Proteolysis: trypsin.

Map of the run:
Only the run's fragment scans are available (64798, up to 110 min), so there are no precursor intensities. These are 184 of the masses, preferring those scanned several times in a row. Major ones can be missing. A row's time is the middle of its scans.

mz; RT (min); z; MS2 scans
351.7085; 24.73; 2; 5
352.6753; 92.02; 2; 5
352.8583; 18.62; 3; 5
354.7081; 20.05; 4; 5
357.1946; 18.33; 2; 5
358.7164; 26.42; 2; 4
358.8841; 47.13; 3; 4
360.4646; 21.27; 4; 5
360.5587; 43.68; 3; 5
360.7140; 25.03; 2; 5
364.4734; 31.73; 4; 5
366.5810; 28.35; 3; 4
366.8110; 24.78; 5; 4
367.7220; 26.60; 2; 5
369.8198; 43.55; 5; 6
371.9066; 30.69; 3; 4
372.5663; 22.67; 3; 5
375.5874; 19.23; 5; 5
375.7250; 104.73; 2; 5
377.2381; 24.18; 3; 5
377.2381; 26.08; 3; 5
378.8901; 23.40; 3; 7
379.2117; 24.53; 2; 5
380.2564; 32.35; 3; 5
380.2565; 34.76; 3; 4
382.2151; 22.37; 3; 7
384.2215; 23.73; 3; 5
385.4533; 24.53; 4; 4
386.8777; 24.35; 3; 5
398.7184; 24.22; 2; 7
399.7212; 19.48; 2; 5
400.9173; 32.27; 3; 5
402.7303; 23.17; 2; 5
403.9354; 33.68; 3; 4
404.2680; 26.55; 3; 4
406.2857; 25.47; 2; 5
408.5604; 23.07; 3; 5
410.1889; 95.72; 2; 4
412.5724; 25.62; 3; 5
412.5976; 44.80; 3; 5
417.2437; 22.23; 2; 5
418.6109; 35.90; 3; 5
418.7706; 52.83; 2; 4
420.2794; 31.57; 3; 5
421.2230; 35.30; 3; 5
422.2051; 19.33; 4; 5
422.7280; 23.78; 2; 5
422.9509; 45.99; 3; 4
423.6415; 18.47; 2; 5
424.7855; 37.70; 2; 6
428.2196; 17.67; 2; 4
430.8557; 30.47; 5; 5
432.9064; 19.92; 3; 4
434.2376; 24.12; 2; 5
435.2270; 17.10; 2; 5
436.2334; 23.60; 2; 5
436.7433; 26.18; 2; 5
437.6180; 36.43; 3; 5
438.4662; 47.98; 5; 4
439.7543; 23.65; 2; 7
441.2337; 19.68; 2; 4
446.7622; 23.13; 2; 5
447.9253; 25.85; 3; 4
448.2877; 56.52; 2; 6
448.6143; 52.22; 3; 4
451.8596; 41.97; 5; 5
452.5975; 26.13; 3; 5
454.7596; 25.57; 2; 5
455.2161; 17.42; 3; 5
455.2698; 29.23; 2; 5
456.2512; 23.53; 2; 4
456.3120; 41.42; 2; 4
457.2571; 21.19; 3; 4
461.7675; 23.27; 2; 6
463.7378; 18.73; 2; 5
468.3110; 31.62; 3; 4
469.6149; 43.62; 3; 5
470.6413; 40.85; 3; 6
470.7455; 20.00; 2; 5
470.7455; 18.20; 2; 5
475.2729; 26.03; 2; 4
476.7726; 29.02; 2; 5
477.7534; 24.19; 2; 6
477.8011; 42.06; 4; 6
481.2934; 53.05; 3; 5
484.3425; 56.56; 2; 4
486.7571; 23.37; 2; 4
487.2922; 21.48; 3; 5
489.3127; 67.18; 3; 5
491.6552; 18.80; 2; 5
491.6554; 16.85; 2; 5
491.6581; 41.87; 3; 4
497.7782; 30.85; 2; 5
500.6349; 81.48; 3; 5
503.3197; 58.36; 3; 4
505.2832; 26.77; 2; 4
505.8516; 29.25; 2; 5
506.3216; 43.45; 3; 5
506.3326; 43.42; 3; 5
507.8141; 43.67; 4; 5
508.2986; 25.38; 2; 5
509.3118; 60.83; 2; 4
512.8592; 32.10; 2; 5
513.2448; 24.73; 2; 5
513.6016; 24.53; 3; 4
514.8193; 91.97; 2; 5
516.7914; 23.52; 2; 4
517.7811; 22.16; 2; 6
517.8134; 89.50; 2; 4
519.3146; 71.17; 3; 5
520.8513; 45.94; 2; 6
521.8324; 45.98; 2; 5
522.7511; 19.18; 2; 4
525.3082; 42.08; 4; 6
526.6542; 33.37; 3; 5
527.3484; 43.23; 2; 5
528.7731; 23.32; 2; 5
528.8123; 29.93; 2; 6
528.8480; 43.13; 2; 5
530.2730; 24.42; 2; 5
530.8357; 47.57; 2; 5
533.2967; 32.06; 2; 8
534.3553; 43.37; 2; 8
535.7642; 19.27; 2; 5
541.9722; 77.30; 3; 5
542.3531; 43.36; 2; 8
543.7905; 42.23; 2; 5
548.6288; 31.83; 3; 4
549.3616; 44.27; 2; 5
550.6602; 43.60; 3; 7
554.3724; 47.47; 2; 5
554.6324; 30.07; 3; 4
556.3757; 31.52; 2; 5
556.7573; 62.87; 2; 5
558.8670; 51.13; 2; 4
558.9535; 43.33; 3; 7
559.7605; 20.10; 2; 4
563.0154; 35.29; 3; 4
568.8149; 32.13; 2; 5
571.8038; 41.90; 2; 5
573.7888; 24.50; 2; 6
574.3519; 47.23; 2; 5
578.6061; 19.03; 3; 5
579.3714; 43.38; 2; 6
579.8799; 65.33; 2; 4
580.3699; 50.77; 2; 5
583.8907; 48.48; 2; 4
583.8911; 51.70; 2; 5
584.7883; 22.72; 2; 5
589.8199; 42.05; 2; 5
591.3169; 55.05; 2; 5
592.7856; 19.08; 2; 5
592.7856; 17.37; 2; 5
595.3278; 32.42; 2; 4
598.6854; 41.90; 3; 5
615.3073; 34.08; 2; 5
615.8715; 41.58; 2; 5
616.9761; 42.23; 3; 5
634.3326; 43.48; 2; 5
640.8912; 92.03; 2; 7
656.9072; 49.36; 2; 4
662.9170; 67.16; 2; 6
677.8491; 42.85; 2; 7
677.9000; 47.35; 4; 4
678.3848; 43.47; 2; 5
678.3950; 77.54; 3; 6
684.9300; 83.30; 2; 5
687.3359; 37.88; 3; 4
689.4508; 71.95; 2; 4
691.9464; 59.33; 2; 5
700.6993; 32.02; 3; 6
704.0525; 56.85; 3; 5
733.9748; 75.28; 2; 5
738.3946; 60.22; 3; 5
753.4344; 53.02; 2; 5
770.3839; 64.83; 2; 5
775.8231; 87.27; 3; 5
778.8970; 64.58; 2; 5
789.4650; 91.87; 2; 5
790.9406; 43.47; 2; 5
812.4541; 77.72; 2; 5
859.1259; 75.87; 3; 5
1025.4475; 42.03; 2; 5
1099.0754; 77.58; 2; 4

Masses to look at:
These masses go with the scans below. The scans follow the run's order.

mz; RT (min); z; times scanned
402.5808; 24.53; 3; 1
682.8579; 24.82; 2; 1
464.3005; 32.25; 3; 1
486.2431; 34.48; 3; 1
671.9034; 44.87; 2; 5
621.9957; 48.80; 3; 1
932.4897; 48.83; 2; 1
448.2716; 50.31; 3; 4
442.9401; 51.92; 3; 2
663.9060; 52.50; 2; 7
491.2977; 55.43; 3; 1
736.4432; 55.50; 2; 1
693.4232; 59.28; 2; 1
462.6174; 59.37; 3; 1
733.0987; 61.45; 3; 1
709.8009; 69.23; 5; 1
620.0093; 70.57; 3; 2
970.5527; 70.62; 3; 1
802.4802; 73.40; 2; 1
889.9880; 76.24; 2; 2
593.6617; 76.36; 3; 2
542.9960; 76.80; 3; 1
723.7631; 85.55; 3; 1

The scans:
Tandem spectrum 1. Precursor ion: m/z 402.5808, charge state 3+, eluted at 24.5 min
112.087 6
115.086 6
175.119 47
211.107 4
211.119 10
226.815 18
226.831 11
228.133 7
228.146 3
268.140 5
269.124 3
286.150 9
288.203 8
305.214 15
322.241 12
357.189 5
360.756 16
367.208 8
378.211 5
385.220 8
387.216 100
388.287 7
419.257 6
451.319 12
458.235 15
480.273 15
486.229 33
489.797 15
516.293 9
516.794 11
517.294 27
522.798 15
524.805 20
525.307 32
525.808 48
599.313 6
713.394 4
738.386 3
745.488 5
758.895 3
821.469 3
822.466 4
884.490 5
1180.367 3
Top candidate: AREELRK(tmtpro) (95%)
Fragment matches:
  112.09 Imm-R-NH3
  211.12 b2-NH3
  228.15 b2
  305.21 intact tag
  357.19 b3
  360.76 y3 2+
  378.21 b6 2+
  451.32 y1
  458.24 a4
  486.23 b4
  489.80 y5 2+
  599.31 b5
  738.39 b6-NH3

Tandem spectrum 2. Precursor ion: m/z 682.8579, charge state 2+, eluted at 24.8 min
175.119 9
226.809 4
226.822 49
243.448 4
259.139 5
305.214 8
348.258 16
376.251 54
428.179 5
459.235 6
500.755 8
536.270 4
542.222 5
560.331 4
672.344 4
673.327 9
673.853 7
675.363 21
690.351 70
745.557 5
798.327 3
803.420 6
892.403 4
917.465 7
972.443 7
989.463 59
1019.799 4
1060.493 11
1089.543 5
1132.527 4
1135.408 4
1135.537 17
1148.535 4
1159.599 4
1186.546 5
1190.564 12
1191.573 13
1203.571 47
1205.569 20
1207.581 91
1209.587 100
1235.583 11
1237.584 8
Top candidate: (tmtpro)-APSDQNTATR (99%)
Fragment matches:
  175.12 y1
  259.14 y2-NH3
  305.21 intact tag
  348.26 a1
  376.25 b1
  428.18 PSDQ internal
  542.22 PSDQN internal
  560.33 b3
  672.34 y6-H2O
  673.33 y6-NH3
  673.85 p-H2O 2+
  675.36 b4
  690.35 y6
  803.42 b5
  892.40 y8
  917.47 b6
  972.44 y9-NH3
  989.46 y9
  1089.54 b8

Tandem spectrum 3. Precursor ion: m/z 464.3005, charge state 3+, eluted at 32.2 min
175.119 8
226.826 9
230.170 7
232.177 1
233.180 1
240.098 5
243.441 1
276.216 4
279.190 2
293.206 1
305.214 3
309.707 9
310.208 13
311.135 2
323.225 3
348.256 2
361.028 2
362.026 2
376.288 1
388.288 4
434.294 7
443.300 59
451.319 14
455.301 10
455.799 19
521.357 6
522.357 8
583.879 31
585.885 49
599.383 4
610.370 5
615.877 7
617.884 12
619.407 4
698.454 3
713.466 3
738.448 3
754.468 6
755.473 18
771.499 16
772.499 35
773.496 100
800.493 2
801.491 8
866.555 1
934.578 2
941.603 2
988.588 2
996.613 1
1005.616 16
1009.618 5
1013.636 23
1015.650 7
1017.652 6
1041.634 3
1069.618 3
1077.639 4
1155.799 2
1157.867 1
Top candidate: no peptide assigned

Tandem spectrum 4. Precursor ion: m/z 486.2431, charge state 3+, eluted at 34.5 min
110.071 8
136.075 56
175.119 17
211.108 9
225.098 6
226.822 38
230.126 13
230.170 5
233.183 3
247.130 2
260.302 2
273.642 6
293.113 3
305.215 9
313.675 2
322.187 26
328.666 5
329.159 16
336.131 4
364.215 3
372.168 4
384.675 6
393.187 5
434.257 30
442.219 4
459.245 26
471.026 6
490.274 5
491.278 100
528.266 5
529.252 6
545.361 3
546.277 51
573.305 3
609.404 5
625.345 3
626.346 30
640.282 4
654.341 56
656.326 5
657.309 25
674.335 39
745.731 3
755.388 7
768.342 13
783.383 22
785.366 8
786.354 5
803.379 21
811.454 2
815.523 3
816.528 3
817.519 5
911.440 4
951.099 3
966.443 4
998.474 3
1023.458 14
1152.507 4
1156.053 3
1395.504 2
Top candidate: (tmtpro)-EGYEQSHFR (99%)
Fragment matches:
  110.07 Imm-H
  136.08 Imm-Y
  175.12 y1
  225.10 SH internal
  230.13 y3 2+
  273.64 y4 2+
  293.11 YE internal
  305.22 intact tag
  322.19 y2
  328.67 y5-H2O 2+
  329.16 y5-NH3 2+
  372.17 SHF internal
  393.19 y6-H2O 2+
  434.26 b1
  442.22 y3-NH3
  459.25 y3
  491.28 b2
  528.27 y4-H2O
  529.25 y4-NH3
  546.28 y4
  626.35 a3
  654.34 b3
  656.33 y5-H2O
  657.31 y5-NH3
  674.34 y5
  755.39 a4
  783.38 b4
  785.37 y6-H2O
  786.35 y6-NH3
  803.38 y6
  911.44 b5
  966.44 y7
  998.47 b6
  1023.46 y8

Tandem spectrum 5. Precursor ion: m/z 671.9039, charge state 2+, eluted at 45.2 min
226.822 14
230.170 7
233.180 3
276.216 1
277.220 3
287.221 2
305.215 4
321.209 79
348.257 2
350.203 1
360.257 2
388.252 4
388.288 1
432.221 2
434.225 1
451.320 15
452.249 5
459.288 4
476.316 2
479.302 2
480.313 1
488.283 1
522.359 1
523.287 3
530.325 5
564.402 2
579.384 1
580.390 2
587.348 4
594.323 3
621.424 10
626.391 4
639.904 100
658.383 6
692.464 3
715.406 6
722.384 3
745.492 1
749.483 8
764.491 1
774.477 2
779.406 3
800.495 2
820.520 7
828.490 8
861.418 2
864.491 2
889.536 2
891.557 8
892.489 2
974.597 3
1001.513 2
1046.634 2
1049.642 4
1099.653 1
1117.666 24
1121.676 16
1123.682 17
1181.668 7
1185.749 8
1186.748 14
Top candidate: (tmtpro)-M(ox)AAGAGIK(tmtpro) (99%)
Fragment matches:
  305.22 intact tag
  451.32 y1
  452.25 b1
  459.29 b2-CH4SO
  523.29 b2
  530.33 b3-CH4SO
  564.40 y2
  587.35 b4-CH4SO
  594.32 b3
  621.42 y3
  639.90 p-CH4SO 2+
  658.38 b5-CH4SO
  692.46 y4
  715.41 b6-CH4SO
  722.38 b5
  749.48 y5
  779.41 b6
  820.52 y6
  828.49 b7-CH4SO
  864.49 a7
  891.56 y7
  892.49 b7

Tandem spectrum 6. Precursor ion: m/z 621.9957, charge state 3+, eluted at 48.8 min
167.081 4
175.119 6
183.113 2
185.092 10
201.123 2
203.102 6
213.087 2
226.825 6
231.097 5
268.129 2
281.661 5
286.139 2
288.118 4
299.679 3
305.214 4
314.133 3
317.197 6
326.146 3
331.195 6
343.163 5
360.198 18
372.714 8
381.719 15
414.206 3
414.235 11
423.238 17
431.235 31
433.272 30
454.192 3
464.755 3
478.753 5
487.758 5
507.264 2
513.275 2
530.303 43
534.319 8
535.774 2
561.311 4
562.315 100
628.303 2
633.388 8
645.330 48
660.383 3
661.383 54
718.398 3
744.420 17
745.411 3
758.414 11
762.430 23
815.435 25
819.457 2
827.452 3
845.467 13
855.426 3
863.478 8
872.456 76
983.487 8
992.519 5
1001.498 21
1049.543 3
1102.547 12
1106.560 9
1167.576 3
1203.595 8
Top candidate: (tmtpro)-QEVTTEGGLDVAGQR (99%)
Fragment matches:
  175.12 y1
  183.11 VT-H2O internal
  185.09 TT-H2O internal
  201.12 VT internal
  203.10 TT internal
  213.09 TE-H2O internal
  231.10 TE internal
  286.14 GLD internal
  288.12 TEG internal
  305.21 intact tag
  343.16 GGLD internal
  360.20 y3
  414.21 y4-NH3
  431.24 y4
  433.27 b1
  513.28 y5-NH3
  530.30 y5
  534.32 a2
  562.32 b2
  628.30 y6-NH3
  633.39 a3
  645.33 y6
  661.38 b3
  744.42 b4-H2O
  758.41 y7
  762.43 b4
  815.44 y8
  845.47 b5-H2O
  855.43 y9-NH3
  863.48 b5
  872.46 y9
  983.49 y10-H2O
  992.52 b6
  1001.50 y10
  1049.54 b7
  1102.55 y11
  1106.56 b8
  1203.60 y12

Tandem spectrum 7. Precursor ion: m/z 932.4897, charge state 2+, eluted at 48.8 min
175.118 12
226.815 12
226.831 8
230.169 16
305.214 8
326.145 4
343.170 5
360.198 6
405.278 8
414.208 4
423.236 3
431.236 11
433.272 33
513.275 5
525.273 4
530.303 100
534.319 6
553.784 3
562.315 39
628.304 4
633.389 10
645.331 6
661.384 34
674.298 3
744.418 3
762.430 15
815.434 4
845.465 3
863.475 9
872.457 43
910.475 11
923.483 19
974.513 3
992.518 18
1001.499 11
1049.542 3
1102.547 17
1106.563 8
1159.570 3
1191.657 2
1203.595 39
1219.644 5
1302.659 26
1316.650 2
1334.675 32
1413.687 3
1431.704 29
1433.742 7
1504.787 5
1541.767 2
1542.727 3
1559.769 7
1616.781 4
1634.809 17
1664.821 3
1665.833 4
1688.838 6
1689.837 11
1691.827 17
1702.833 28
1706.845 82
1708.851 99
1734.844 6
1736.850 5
Same neutral mass as scan 6, at another charge and at about the same time. The peaks in common include that scan's y4, y5, y6, y8, y9, y10, y11 and y12.
Top candidate: (tmtpro)-QEVTTEGGLDVAGQR (99%)
Fragment matches:
  175.12 y1
  305.21 intact tag
  343.17 y3-NH3
  360.20 y3
  405.28 a1
  414.21 y4-NH3
  431.24 y4
  433.27 b1
  513.28 y5-NH3
  530.30 y5
  534.32 a2
  562.32 b2
  628.30 y6-NH3
  633.39 a3
  645.33 y6
  661.38 b3
  744.42 b4-H2O
  762.43 b4
  815.43 y8
  845.47 b5-H2O
  863.48 b5
  872.46 y9
  923.48 p-H2O 2+
  974.51 b6-H2O
  992.52 b6
  1001.50 y10
  1049.54 b7
  1102.55 y11
  1106.56 b8
  1191.66 a9
  1203.60 y12
  1219.64 b9
  1302.66 y13
  1334.68 b10
  1413.69 y14-H2O
  1431.70 y14
  1433.74 b11
  1504.79 b12

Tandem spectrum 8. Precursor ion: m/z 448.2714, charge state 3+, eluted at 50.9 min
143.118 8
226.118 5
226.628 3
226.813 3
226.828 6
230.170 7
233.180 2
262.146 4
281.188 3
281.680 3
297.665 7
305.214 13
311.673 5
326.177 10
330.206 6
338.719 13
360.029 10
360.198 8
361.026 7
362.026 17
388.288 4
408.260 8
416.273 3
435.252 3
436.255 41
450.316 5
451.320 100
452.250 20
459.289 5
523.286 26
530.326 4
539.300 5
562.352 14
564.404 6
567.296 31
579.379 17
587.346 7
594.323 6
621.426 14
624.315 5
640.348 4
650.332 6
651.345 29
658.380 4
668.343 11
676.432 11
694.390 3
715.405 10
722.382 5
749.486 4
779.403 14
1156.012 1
The same neutral mass as scan 5, at another charge, but 6 min later. Recurring here: scan 5's b2, b3, b5, b6, y1, y2, y3 and y5.
Top candidate: (tmtpro)-M(ox)AAGAGIK(tmtpro) (99%)
Fragment matches:
  305.21 intact tag
  451.32 y1
  452.25 b1
  459.29 b2-CH4SO
  523.29 b2
  530.33 b3-CH4SO
  564.40 y2
  587.35 b4-CH4SO
  594.32 b3
  621.43 y3
  651.35 b4
  658.38 b5-CH4SO
  694.39 a5
  715.41 b6-CH4SO
  722.38 b5
  749.49 y5
  779.40 b6

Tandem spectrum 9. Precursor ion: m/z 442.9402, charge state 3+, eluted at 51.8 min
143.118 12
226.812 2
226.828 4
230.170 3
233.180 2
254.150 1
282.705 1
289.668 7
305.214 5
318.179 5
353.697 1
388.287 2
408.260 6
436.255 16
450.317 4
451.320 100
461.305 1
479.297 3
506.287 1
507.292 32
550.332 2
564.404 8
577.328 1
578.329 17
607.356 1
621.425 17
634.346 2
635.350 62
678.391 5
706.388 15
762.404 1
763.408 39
Against scan 8, the neutral mass is about 15.99 Da lighter. The peaks in common include that scan's y1, y2 and y3. Shifted by that mass: that scan's b1 to 436.26, b2 to 507.29, b3 to 578.33, b4 to 635.35, b5 to 706.39.
Top candidate: (tmtpro)-MAAGAGIK(tmtpro) (99%)
Fragment matches:
  282.71 y2 2+
  305.21 intact tag
  408.26 a1
  436.26 b1
  451.32 y1
  479.30 a2
  507.29 b2
  550.33 a3
  564.40 y2
  578.33 b3
  607.36 a4
  621.43 y3
  635.35 b4
  678.39 a5
  706.39 b5
  763.41 b6

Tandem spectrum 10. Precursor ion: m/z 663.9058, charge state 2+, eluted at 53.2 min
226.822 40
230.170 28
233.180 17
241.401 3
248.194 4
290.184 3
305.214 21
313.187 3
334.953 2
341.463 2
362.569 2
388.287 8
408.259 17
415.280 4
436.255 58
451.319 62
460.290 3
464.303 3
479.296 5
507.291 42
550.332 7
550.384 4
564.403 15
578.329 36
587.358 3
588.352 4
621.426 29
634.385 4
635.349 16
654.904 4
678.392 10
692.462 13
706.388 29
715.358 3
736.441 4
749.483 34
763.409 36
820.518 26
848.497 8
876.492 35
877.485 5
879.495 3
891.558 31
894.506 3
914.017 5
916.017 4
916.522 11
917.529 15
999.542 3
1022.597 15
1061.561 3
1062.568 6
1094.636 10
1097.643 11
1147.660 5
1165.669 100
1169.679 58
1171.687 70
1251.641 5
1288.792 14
Same neutral mass as scan 9, at another charge. Shared peaks include that scan's b2, b3, b4, b5, b6, y1, y2 and y3.
Top candidate: (tmtpro)-MAAGAGIK(tmtpro) (99%)
Fragment matches:
  305.21 intact tag
  408.26 a1
  436.26 b1
  451.32 y1
  479.30 a2
  507.29 b2
  550.33 a3
  564.40 y2
  578.33 b3
  621.43 y3
  635.35 b4
  654.90 p-H2O 2+
  678.39 a5
  692.46 y4
  706.39 b5
  749.48 y5
  763.41 b6
  820.52 y6
  848.50 a7
  876.49 b7
  891.56 y7

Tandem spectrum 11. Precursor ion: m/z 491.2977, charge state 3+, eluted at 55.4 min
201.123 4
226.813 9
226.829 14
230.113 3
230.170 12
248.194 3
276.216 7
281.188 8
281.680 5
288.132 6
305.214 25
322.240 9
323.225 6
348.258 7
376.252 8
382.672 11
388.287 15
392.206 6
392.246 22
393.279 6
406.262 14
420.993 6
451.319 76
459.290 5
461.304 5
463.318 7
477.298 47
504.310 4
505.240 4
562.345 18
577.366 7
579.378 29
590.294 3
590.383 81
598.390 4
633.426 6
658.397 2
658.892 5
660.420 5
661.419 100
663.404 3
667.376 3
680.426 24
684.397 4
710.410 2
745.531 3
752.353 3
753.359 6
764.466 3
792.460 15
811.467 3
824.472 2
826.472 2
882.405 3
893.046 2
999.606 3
Top candidate: (tmtpro)-TALAMTQK(tmtpro) (99%)
Fragment matches:
  230.11 TQ internal
  281.68 y2-NH3 2+
  305.21 intact tag
  406.26 b1
  451.32 y1
  459.29 b2-H2O
  477.30 b2
  579.38 y2
  590.38 b3
  633.43 a4
  661.42 b4
  663.40 y3-NH3
  680.43 y3
  764.47 a5
  792.46 b5
  811.47 y4

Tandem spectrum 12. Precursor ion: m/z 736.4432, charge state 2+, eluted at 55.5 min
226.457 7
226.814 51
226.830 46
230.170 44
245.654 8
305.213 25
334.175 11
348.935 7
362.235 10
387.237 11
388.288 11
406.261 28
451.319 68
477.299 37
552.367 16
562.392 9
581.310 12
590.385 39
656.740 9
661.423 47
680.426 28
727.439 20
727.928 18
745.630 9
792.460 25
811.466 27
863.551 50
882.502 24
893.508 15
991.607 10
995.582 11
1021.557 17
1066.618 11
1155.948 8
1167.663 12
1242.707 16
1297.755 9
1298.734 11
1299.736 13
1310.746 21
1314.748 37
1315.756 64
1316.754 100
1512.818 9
Same neutral mass as scan 11, in a different charge state and at about the same time. The peaks in common include scan 11's b1, b2, b3, b4, b5, y1, y3 and y4.
Top candidate: (tmtpro)-TALAMTQK(tmtpro) (99%)
Fragment matches:
  305.21 intact tag
  406.26 b1
  451.32 y1
  477.30 b2
  562.39 a3
  590.39 b3
  661.42 b4
  680.43 y3
  727.44 p-H2O 2+
  727.93 p-NH3 2+
  792.46 b5
  811.47 y4
  882.50 y5
  893.51 b6
  995.58 y6
  1021.56 b7
  1066.62 y7

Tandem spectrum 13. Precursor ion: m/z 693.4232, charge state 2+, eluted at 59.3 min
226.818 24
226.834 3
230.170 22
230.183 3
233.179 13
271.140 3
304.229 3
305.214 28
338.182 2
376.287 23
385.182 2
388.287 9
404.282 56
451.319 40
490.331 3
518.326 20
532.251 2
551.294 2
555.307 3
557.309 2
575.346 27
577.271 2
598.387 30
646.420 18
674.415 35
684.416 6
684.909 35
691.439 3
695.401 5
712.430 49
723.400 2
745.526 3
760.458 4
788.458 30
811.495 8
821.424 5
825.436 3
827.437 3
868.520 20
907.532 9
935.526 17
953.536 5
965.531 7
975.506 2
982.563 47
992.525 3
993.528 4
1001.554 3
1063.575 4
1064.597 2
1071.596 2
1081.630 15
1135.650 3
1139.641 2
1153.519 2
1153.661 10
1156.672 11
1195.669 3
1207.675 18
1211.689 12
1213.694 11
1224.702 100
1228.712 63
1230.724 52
Top candidate: (tmtpro)-VNGVNFK(tmtpro) (99%)
Fragment matches:
  271.14 NGV internal
  305.21 intact tag
  376.29 a1
  385.18 NGVN internal
  404.28 b1
  451.32 y1
  490.33 a2
  518.33 b2
  575.35 b3
  598.39 y2
  646.42 a4
  674.42 b4
  684.42 p-H2O 2+
  684.91 p-NH3 2+
  695.40 y3-NH3
  712.43 y3
  760.46 a5
  788.46 b5
  811.50 y4
  868.52 y5
  907.53 a6
  935.53 b6
  965.53 y6-NH3
  982.56 y6

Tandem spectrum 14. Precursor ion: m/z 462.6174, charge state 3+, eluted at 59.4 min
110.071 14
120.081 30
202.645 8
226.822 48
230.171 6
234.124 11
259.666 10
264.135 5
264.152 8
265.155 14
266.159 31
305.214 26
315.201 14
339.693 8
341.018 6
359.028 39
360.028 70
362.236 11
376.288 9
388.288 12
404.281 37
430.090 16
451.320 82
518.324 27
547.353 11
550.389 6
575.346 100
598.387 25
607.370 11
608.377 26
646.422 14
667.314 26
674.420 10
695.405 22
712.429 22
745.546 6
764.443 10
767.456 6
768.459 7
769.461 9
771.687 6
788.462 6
The same neutral mass as scan 13, at another charge and at about the same time. Shared peaks include scan 13's b1, b2, b3, b4, b5, y1, y2 and y3.
Top candidate: (tmtpro)-VNGVNFK(tmtpro) (99%)
Fragment matches:
  120.08 Imm-F
  305.21 intact tag
  376.29 a1
  404.28 b1
  451.32 y1
  518.32 b2
  547.35 a3
  575.35 b3
  598.39 y2
  646.42 a4
  674.42 b4
  695.41 y3-NH3
  712.43 y3
  788.46 b5

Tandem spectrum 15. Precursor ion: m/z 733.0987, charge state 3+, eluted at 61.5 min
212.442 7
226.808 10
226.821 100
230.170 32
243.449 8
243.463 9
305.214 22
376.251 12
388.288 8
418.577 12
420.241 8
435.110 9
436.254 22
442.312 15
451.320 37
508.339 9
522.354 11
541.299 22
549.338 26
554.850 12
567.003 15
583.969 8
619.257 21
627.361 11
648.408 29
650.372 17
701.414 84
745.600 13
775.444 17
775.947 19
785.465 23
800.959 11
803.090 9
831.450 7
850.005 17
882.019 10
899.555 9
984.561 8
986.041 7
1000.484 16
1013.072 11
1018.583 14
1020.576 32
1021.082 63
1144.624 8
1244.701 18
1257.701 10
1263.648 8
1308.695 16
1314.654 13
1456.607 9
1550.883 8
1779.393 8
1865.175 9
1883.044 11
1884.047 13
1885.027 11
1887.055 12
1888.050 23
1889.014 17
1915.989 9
Top candidate: (tmtpro)-MLVHLGEDDK(tmtpro)K(tmtpro) (99%)
Fragment matches:
  305.21 intact tag
  436.25 b1
  442.31 y2 2+
  451.32 y1
  549.34 b2
  648.41 b3
  650.37 y6 2+
  775.44 y8 2+
  775.95 y8 2+ 13C
  785.47 b4
  1314.65 b9

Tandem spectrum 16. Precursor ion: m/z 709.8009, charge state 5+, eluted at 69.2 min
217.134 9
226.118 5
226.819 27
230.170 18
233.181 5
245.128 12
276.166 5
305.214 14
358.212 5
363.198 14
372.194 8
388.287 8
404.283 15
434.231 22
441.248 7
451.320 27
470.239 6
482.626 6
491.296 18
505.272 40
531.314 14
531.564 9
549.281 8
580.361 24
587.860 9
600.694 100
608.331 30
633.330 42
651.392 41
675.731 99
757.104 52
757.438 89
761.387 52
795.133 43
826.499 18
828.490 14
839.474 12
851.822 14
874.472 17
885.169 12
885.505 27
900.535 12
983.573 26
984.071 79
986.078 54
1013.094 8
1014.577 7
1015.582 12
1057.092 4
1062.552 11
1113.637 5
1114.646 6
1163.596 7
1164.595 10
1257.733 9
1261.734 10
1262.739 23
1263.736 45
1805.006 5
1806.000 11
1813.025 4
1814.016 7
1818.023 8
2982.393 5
Top candidate: (tmtpro)-EDK(tmtpro)PTTSK(tmtpro)PGAPFITSTLQQAASTR (99%)
Fragment matches:
  217.13 PF-CO internal
  226.12 PGA internal
  245.13 PF internal
  276.17 y2
  305.21 intact tag
  358.21 PFI internal
  363.20 y3
  372.19 y7-H2O 2+
  434.23 y4
  441.25 LQQA internal
  470.24 PGAPF internal
  491.30 b3 2+
  505.27 y5
  531.31 b4-NH3 2+
  549.28 b2
  600.69 b8 3+
  633.33 y6
  675.73 b11 3+
  757.10 b13 3+
  757.44 b13 3+ 13C
  761.39 y7
  874.47 y8
  900.54 b8 2+
  1013.09 b11 2+
  1062.55 y10
  1163.60 y11
  1164.60 y11 13C

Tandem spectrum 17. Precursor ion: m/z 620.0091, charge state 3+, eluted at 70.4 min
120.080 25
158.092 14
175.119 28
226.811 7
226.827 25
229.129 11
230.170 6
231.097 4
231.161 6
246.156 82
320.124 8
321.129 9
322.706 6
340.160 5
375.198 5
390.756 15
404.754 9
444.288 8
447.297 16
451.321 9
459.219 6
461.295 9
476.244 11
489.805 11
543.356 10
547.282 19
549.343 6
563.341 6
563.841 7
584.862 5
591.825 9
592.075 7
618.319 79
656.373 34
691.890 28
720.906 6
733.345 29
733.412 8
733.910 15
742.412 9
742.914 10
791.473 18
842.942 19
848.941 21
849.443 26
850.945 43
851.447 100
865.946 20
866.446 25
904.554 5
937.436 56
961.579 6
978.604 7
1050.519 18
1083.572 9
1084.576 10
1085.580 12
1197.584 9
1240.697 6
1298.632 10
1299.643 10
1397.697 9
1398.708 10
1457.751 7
Top candidate: (tmtpro)-RVTFLGFDAATEAR (99%)
Fragment matches:
  120.08 Imm-F
  158.09 y1-NH3
  175.12 y1
  229.13 y2-NH3
  231.10 TE internal
  231.16 b1 2+
  246.16 y2
  320.12 GFD internal
  322.71 b3-NH3 2+
  375.20 y3
  404.75 b4 2+
  459.22 y4-NH3
  461.30 b5 2+
  476.24 y4
  489.81 b6 2+
  543.36 b2-NH3
  547.28 y5
  563.34 b7 2+
  563.84 b7 2+ 13C
  618.32 y6
  656.37 b9 2+
  691.89 b10 2+
  733.35 y7
  733.41 b11-H2O 2+
  742.41 b11 2+
  742.91 b11 2+ 13C
  791.47 b4-NH3
  904.55 b5-NH3
  937.44 y9
  961.58 b6-NH3
  978.60 b6
  1050.52 y10
  1197.58 y11
  1240.70 b8
  1298.63 y12
  1299.64 y12 13C
  1397.70 y13
  1398.71 y13 13C

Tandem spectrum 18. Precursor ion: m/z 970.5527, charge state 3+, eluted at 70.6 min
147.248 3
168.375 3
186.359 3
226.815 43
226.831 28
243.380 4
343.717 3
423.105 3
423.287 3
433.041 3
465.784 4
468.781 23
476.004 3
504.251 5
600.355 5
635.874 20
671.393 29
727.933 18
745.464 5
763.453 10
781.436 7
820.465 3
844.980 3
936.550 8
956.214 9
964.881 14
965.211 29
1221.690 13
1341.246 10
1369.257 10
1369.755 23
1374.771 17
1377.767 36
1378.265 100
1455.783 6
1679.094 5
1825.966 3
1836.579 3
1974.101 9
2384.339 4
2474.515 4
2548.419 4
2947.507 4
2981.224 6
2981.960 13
Top candidate: (tmtpro)-RIINEPTAAALAYGLDK(tmtpro)GTGNR (90%)
Fragment matches:
  465.78 b5 2+
  468.78 y6 2+
  504.25 y5
  600.36 b8 2+
  635.87 b9 2+
  671.39 b10 2+
  727.93 b11 2+
  763.45 b12 2+
  820.47 y13 2+
  844.98 b13 2+
  936.55 y6
  964.88 p-NH3 3+
  965.21 p-NH3 3+ 13C
  1221.69 y9
  1455.78 y11
  1974.10 b16

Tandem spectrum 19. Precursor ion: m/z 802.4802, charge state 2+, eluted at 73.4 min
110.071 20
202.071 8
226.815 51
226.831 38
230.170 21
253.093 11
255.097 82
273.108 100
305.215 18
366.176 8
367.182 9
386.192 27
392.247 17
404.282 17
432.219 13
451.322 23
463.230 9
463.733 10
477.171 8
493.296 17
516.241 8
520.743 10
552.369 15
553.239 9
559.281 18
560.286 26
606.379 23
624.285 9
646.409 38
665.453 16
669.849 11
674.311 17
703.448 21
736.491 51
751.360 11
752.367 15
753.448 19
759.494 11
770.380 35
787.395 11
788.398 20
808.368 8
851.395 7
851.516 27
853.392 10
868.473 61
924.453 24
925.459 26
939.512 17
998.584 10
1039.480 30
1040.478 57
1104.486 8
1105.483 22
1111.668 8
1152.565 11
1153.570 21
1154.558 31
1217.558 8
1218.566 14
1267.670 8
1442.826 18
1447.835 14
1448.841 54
Top candidate: (tmtpro)-STLFN(deam)ALTK(tmtpro) (99%)
Fragment matches:
  305.22 intact tag
  392.25 b1
  451.32 y1
  493.30 b2
  552.37 y2
  606.38 b3
  665.45 y3
  736.49 y4
  753.45 b4
  851.52 y5
  868.47 b5
  939.51 b6
  998.58 y6
  1111.67 y7

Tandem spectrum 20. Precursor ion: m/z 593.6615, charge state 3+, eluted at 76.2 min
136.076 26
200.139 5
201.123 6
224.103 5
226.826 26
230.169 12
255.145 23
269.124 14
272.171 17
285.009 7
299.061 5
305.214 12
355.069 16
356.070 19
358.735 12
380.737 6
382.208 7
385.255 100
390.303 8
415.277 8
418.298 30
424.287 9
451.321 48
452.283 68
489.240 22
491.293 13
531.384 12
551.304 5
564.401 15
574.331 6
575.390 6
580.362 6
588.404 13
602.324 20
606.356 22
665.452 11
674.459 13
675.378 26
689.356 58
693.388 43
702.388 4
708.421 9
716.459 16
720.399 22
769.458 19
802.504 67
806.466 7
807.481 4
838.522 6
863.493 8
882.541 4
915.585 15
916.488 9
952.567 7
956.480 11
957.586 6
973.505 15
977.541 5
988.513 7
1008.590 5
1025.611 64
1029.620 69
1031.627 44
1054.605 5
Top candidate: (tmtpro)-FPGSLGNLSINAER (99%)
Fragment matches:
  305.21 intact tag
  424.29 a1
  452.28 b1
  489.24 y4
  602.32 y5
  606.36 b3
  675.38 b4-H2O
  689.36 y6
  693.39 b4
  806.47 b5
  863.49 b6
  916.49 y8
  956.48 y9-NH3
  973.51 y9
  977.54 b7
Likely co-fragmented peptide: (tmtpro)-ILGVDLPR (2+), giving y2 272.17, y3 385.26, b2 531.38, b3 588.40, y7 769.46, b5 802.50, b6 915.59

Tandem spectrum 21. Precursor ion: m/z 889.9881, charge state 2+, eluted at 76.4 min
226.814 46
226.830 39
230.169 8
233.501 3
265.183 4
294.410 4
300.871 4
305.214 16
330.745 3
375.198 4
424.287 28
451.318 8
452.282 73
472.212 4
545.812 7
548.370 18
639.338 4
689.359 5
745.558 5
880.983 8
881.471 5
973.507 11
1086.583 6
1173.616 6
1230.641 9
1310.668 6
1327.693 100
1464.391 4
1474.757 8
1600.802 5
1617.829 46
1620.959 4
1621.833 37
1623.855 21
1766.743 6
The same neutral mass as scan 20, at another charge and at about the same time. The peaks in common include scan 20's b1, y6 and y9.
Top candidate: (tmtpro)-FPGSLGNLSINAER (99%)
Fragment matches:
  305.21 intact tag
  375.20 y3
  424.29 a1
  452.28 b1
  472.21 y4-NH3
  689.36 y6
  880.98 p-H2O 2+
  881.47 p-NH3 2+
  973.51 y9
  1086.58 y10
  1173.62 y11
  1230.64 y12
  1310.67 y13-NH3
  1327.69 y13

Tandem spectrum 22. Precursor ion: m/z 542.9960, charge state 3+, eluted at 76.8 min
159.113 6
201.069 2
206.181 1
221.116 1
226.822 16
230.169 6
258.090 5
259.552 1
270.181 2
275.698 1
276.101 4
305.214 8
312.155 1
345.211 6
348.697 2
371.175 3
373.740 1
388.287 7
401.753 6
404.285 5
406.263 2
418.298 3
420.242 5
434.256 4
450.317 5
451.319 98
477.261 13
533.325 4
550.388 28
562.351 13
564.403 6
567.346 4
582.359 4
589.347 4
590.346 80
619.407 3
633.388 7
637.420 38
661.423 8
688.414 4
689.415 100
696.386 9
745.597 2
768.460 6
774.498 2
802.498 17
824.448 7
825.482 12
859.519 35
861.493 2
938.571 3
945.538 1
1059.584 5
Top candidate: (tmtpro)-DGLVLGMSVK(tmtpro) (99%)
Fragment matches:
  258.09 GMS-H2O internal
  270.18 GLV internal
  275.70 y2 2+
  276.10 GMS internal
  305.21 intact tag
  420.24 b1
  451.32 y1
  477.26 b2
  550.39 y2
  562.35 a3
  567.35 y8-NH3 2+
  590.35 b3
  619.41 y3-H2O
  637.42 y3
  661.42 a4
  689.42 b4
  768.46 y4
  802.50 b5
  825.48 y5
  859.52 b6
  938.57 y6
  1059.58 b8-H2O

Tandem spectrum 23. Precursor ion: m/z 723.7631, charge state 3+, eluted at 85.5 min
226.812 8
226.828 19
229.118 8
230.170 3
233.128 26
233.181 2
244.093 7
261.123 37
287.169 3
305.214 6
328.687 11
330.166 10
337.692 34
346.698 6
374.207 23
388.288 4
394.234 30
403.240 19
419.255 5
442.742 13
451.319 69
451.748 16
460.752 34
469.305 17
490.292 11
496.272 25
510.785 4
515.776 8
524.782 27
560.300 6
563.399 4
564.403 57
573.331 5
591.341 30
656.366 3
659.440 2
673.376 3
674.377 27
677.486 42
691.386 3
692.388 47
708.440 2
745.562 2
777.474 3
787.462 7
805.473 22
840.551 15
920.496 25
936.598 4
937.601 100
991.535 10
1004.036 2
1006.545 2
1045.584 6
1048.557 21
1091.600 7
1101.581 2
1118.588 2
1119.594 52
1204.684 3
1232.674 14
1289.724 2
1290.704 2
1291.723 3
Top candidate: (tmtpro)-NATTIDAGAIPYLLK(tmtpro) (99%)
Fragment matches:
  229.12 ID internal
  233.13 PY-CO internal
  244.09 DAG internal
  261.12 PY internal
  305.21 intact tag
  330.17 TID internal
  374.21 IPY internal
  419.26 b1
  451.32 y1
  469.31 y5 2+
  490.29 b2
  564.40 y2
  573.33 b3-H2O
  591.34 b3
  674.38 b4-H2O
  677.49 y3
  692.39 b4
  777.47 a5
  787.46 b5-H2O
  805.47 b5
  840.55 y4
  920.50 b6
  937.60 y5
  991.54 b7
  1048.56 b8
  1091.60 a9
  1101.58 b9-H2O
  1119.59 b9
  1204.68 a10
  1232.67 b10

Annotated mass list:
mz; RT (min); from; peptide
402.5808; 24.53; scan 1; AREELRK(tmtpro)
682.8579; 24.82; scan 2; (tmtpro)-APSDQNTATR
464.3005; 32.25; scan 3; no label
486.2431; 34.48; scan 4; (tmtpro)-EGYEQSHFR
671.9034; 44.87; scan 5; (tmtpro)-M(ox)AAGAGIK(tmtpro)
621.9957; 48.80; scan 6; (tmtpro)-QEVTTEGGLDVAGQR
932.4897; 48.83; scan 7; (tmtpro)-QEVTTEGGLDVAGQR
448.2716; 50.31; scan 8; (tmtpro)-M(ox)AAGAGIK(tmtpro)
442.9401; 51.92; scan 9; (tmtpro)-MAAGAGIK(tmtpro)
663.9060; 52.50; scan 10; (tmtpro)-MAAGAGIK(tmtpro)
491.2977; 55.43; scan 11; (tmtpro)-TALAMTQK(tmtpro)
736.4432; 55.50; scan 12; (tmtpro)-TALAMTQK(tmtpro)
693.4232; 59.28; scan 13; (tmtpro)-VNGVNFK(tmtpro)
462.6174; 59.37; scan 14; (tmtpro)-VNGVNFK(tmtpro)
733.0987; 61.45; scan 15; (tmtpro)-MLVHLGEDDK(tmtpro)K(tmtpro)
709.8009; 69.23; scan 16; (tmtpro)-EDK(tmtpro)PTTSK(tmtpro)PGAPFITSTLQQAASTR
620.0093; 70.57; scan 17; (tmtpro)-RVTFLGFDAATEAR
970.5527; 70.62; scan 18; (tmtpro)-RIINEPTAAALAYGLDK(tmtpro)GTGNR
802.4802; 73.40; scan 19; (tmtpro)-STLFN(deam)ALTK(tmtpro)
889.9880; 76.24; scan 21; (tmtpro)-FPGSLGNLSINAER
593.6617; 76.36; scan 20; (tmtpro)-FPGSLGNLSINAER
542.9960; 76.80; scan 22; (tmtpro)-DGLVLGMSVK(tmtpro)
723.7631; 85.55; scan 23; (tmtpro)-NATTIDAGAIPYLLK(tmtpro)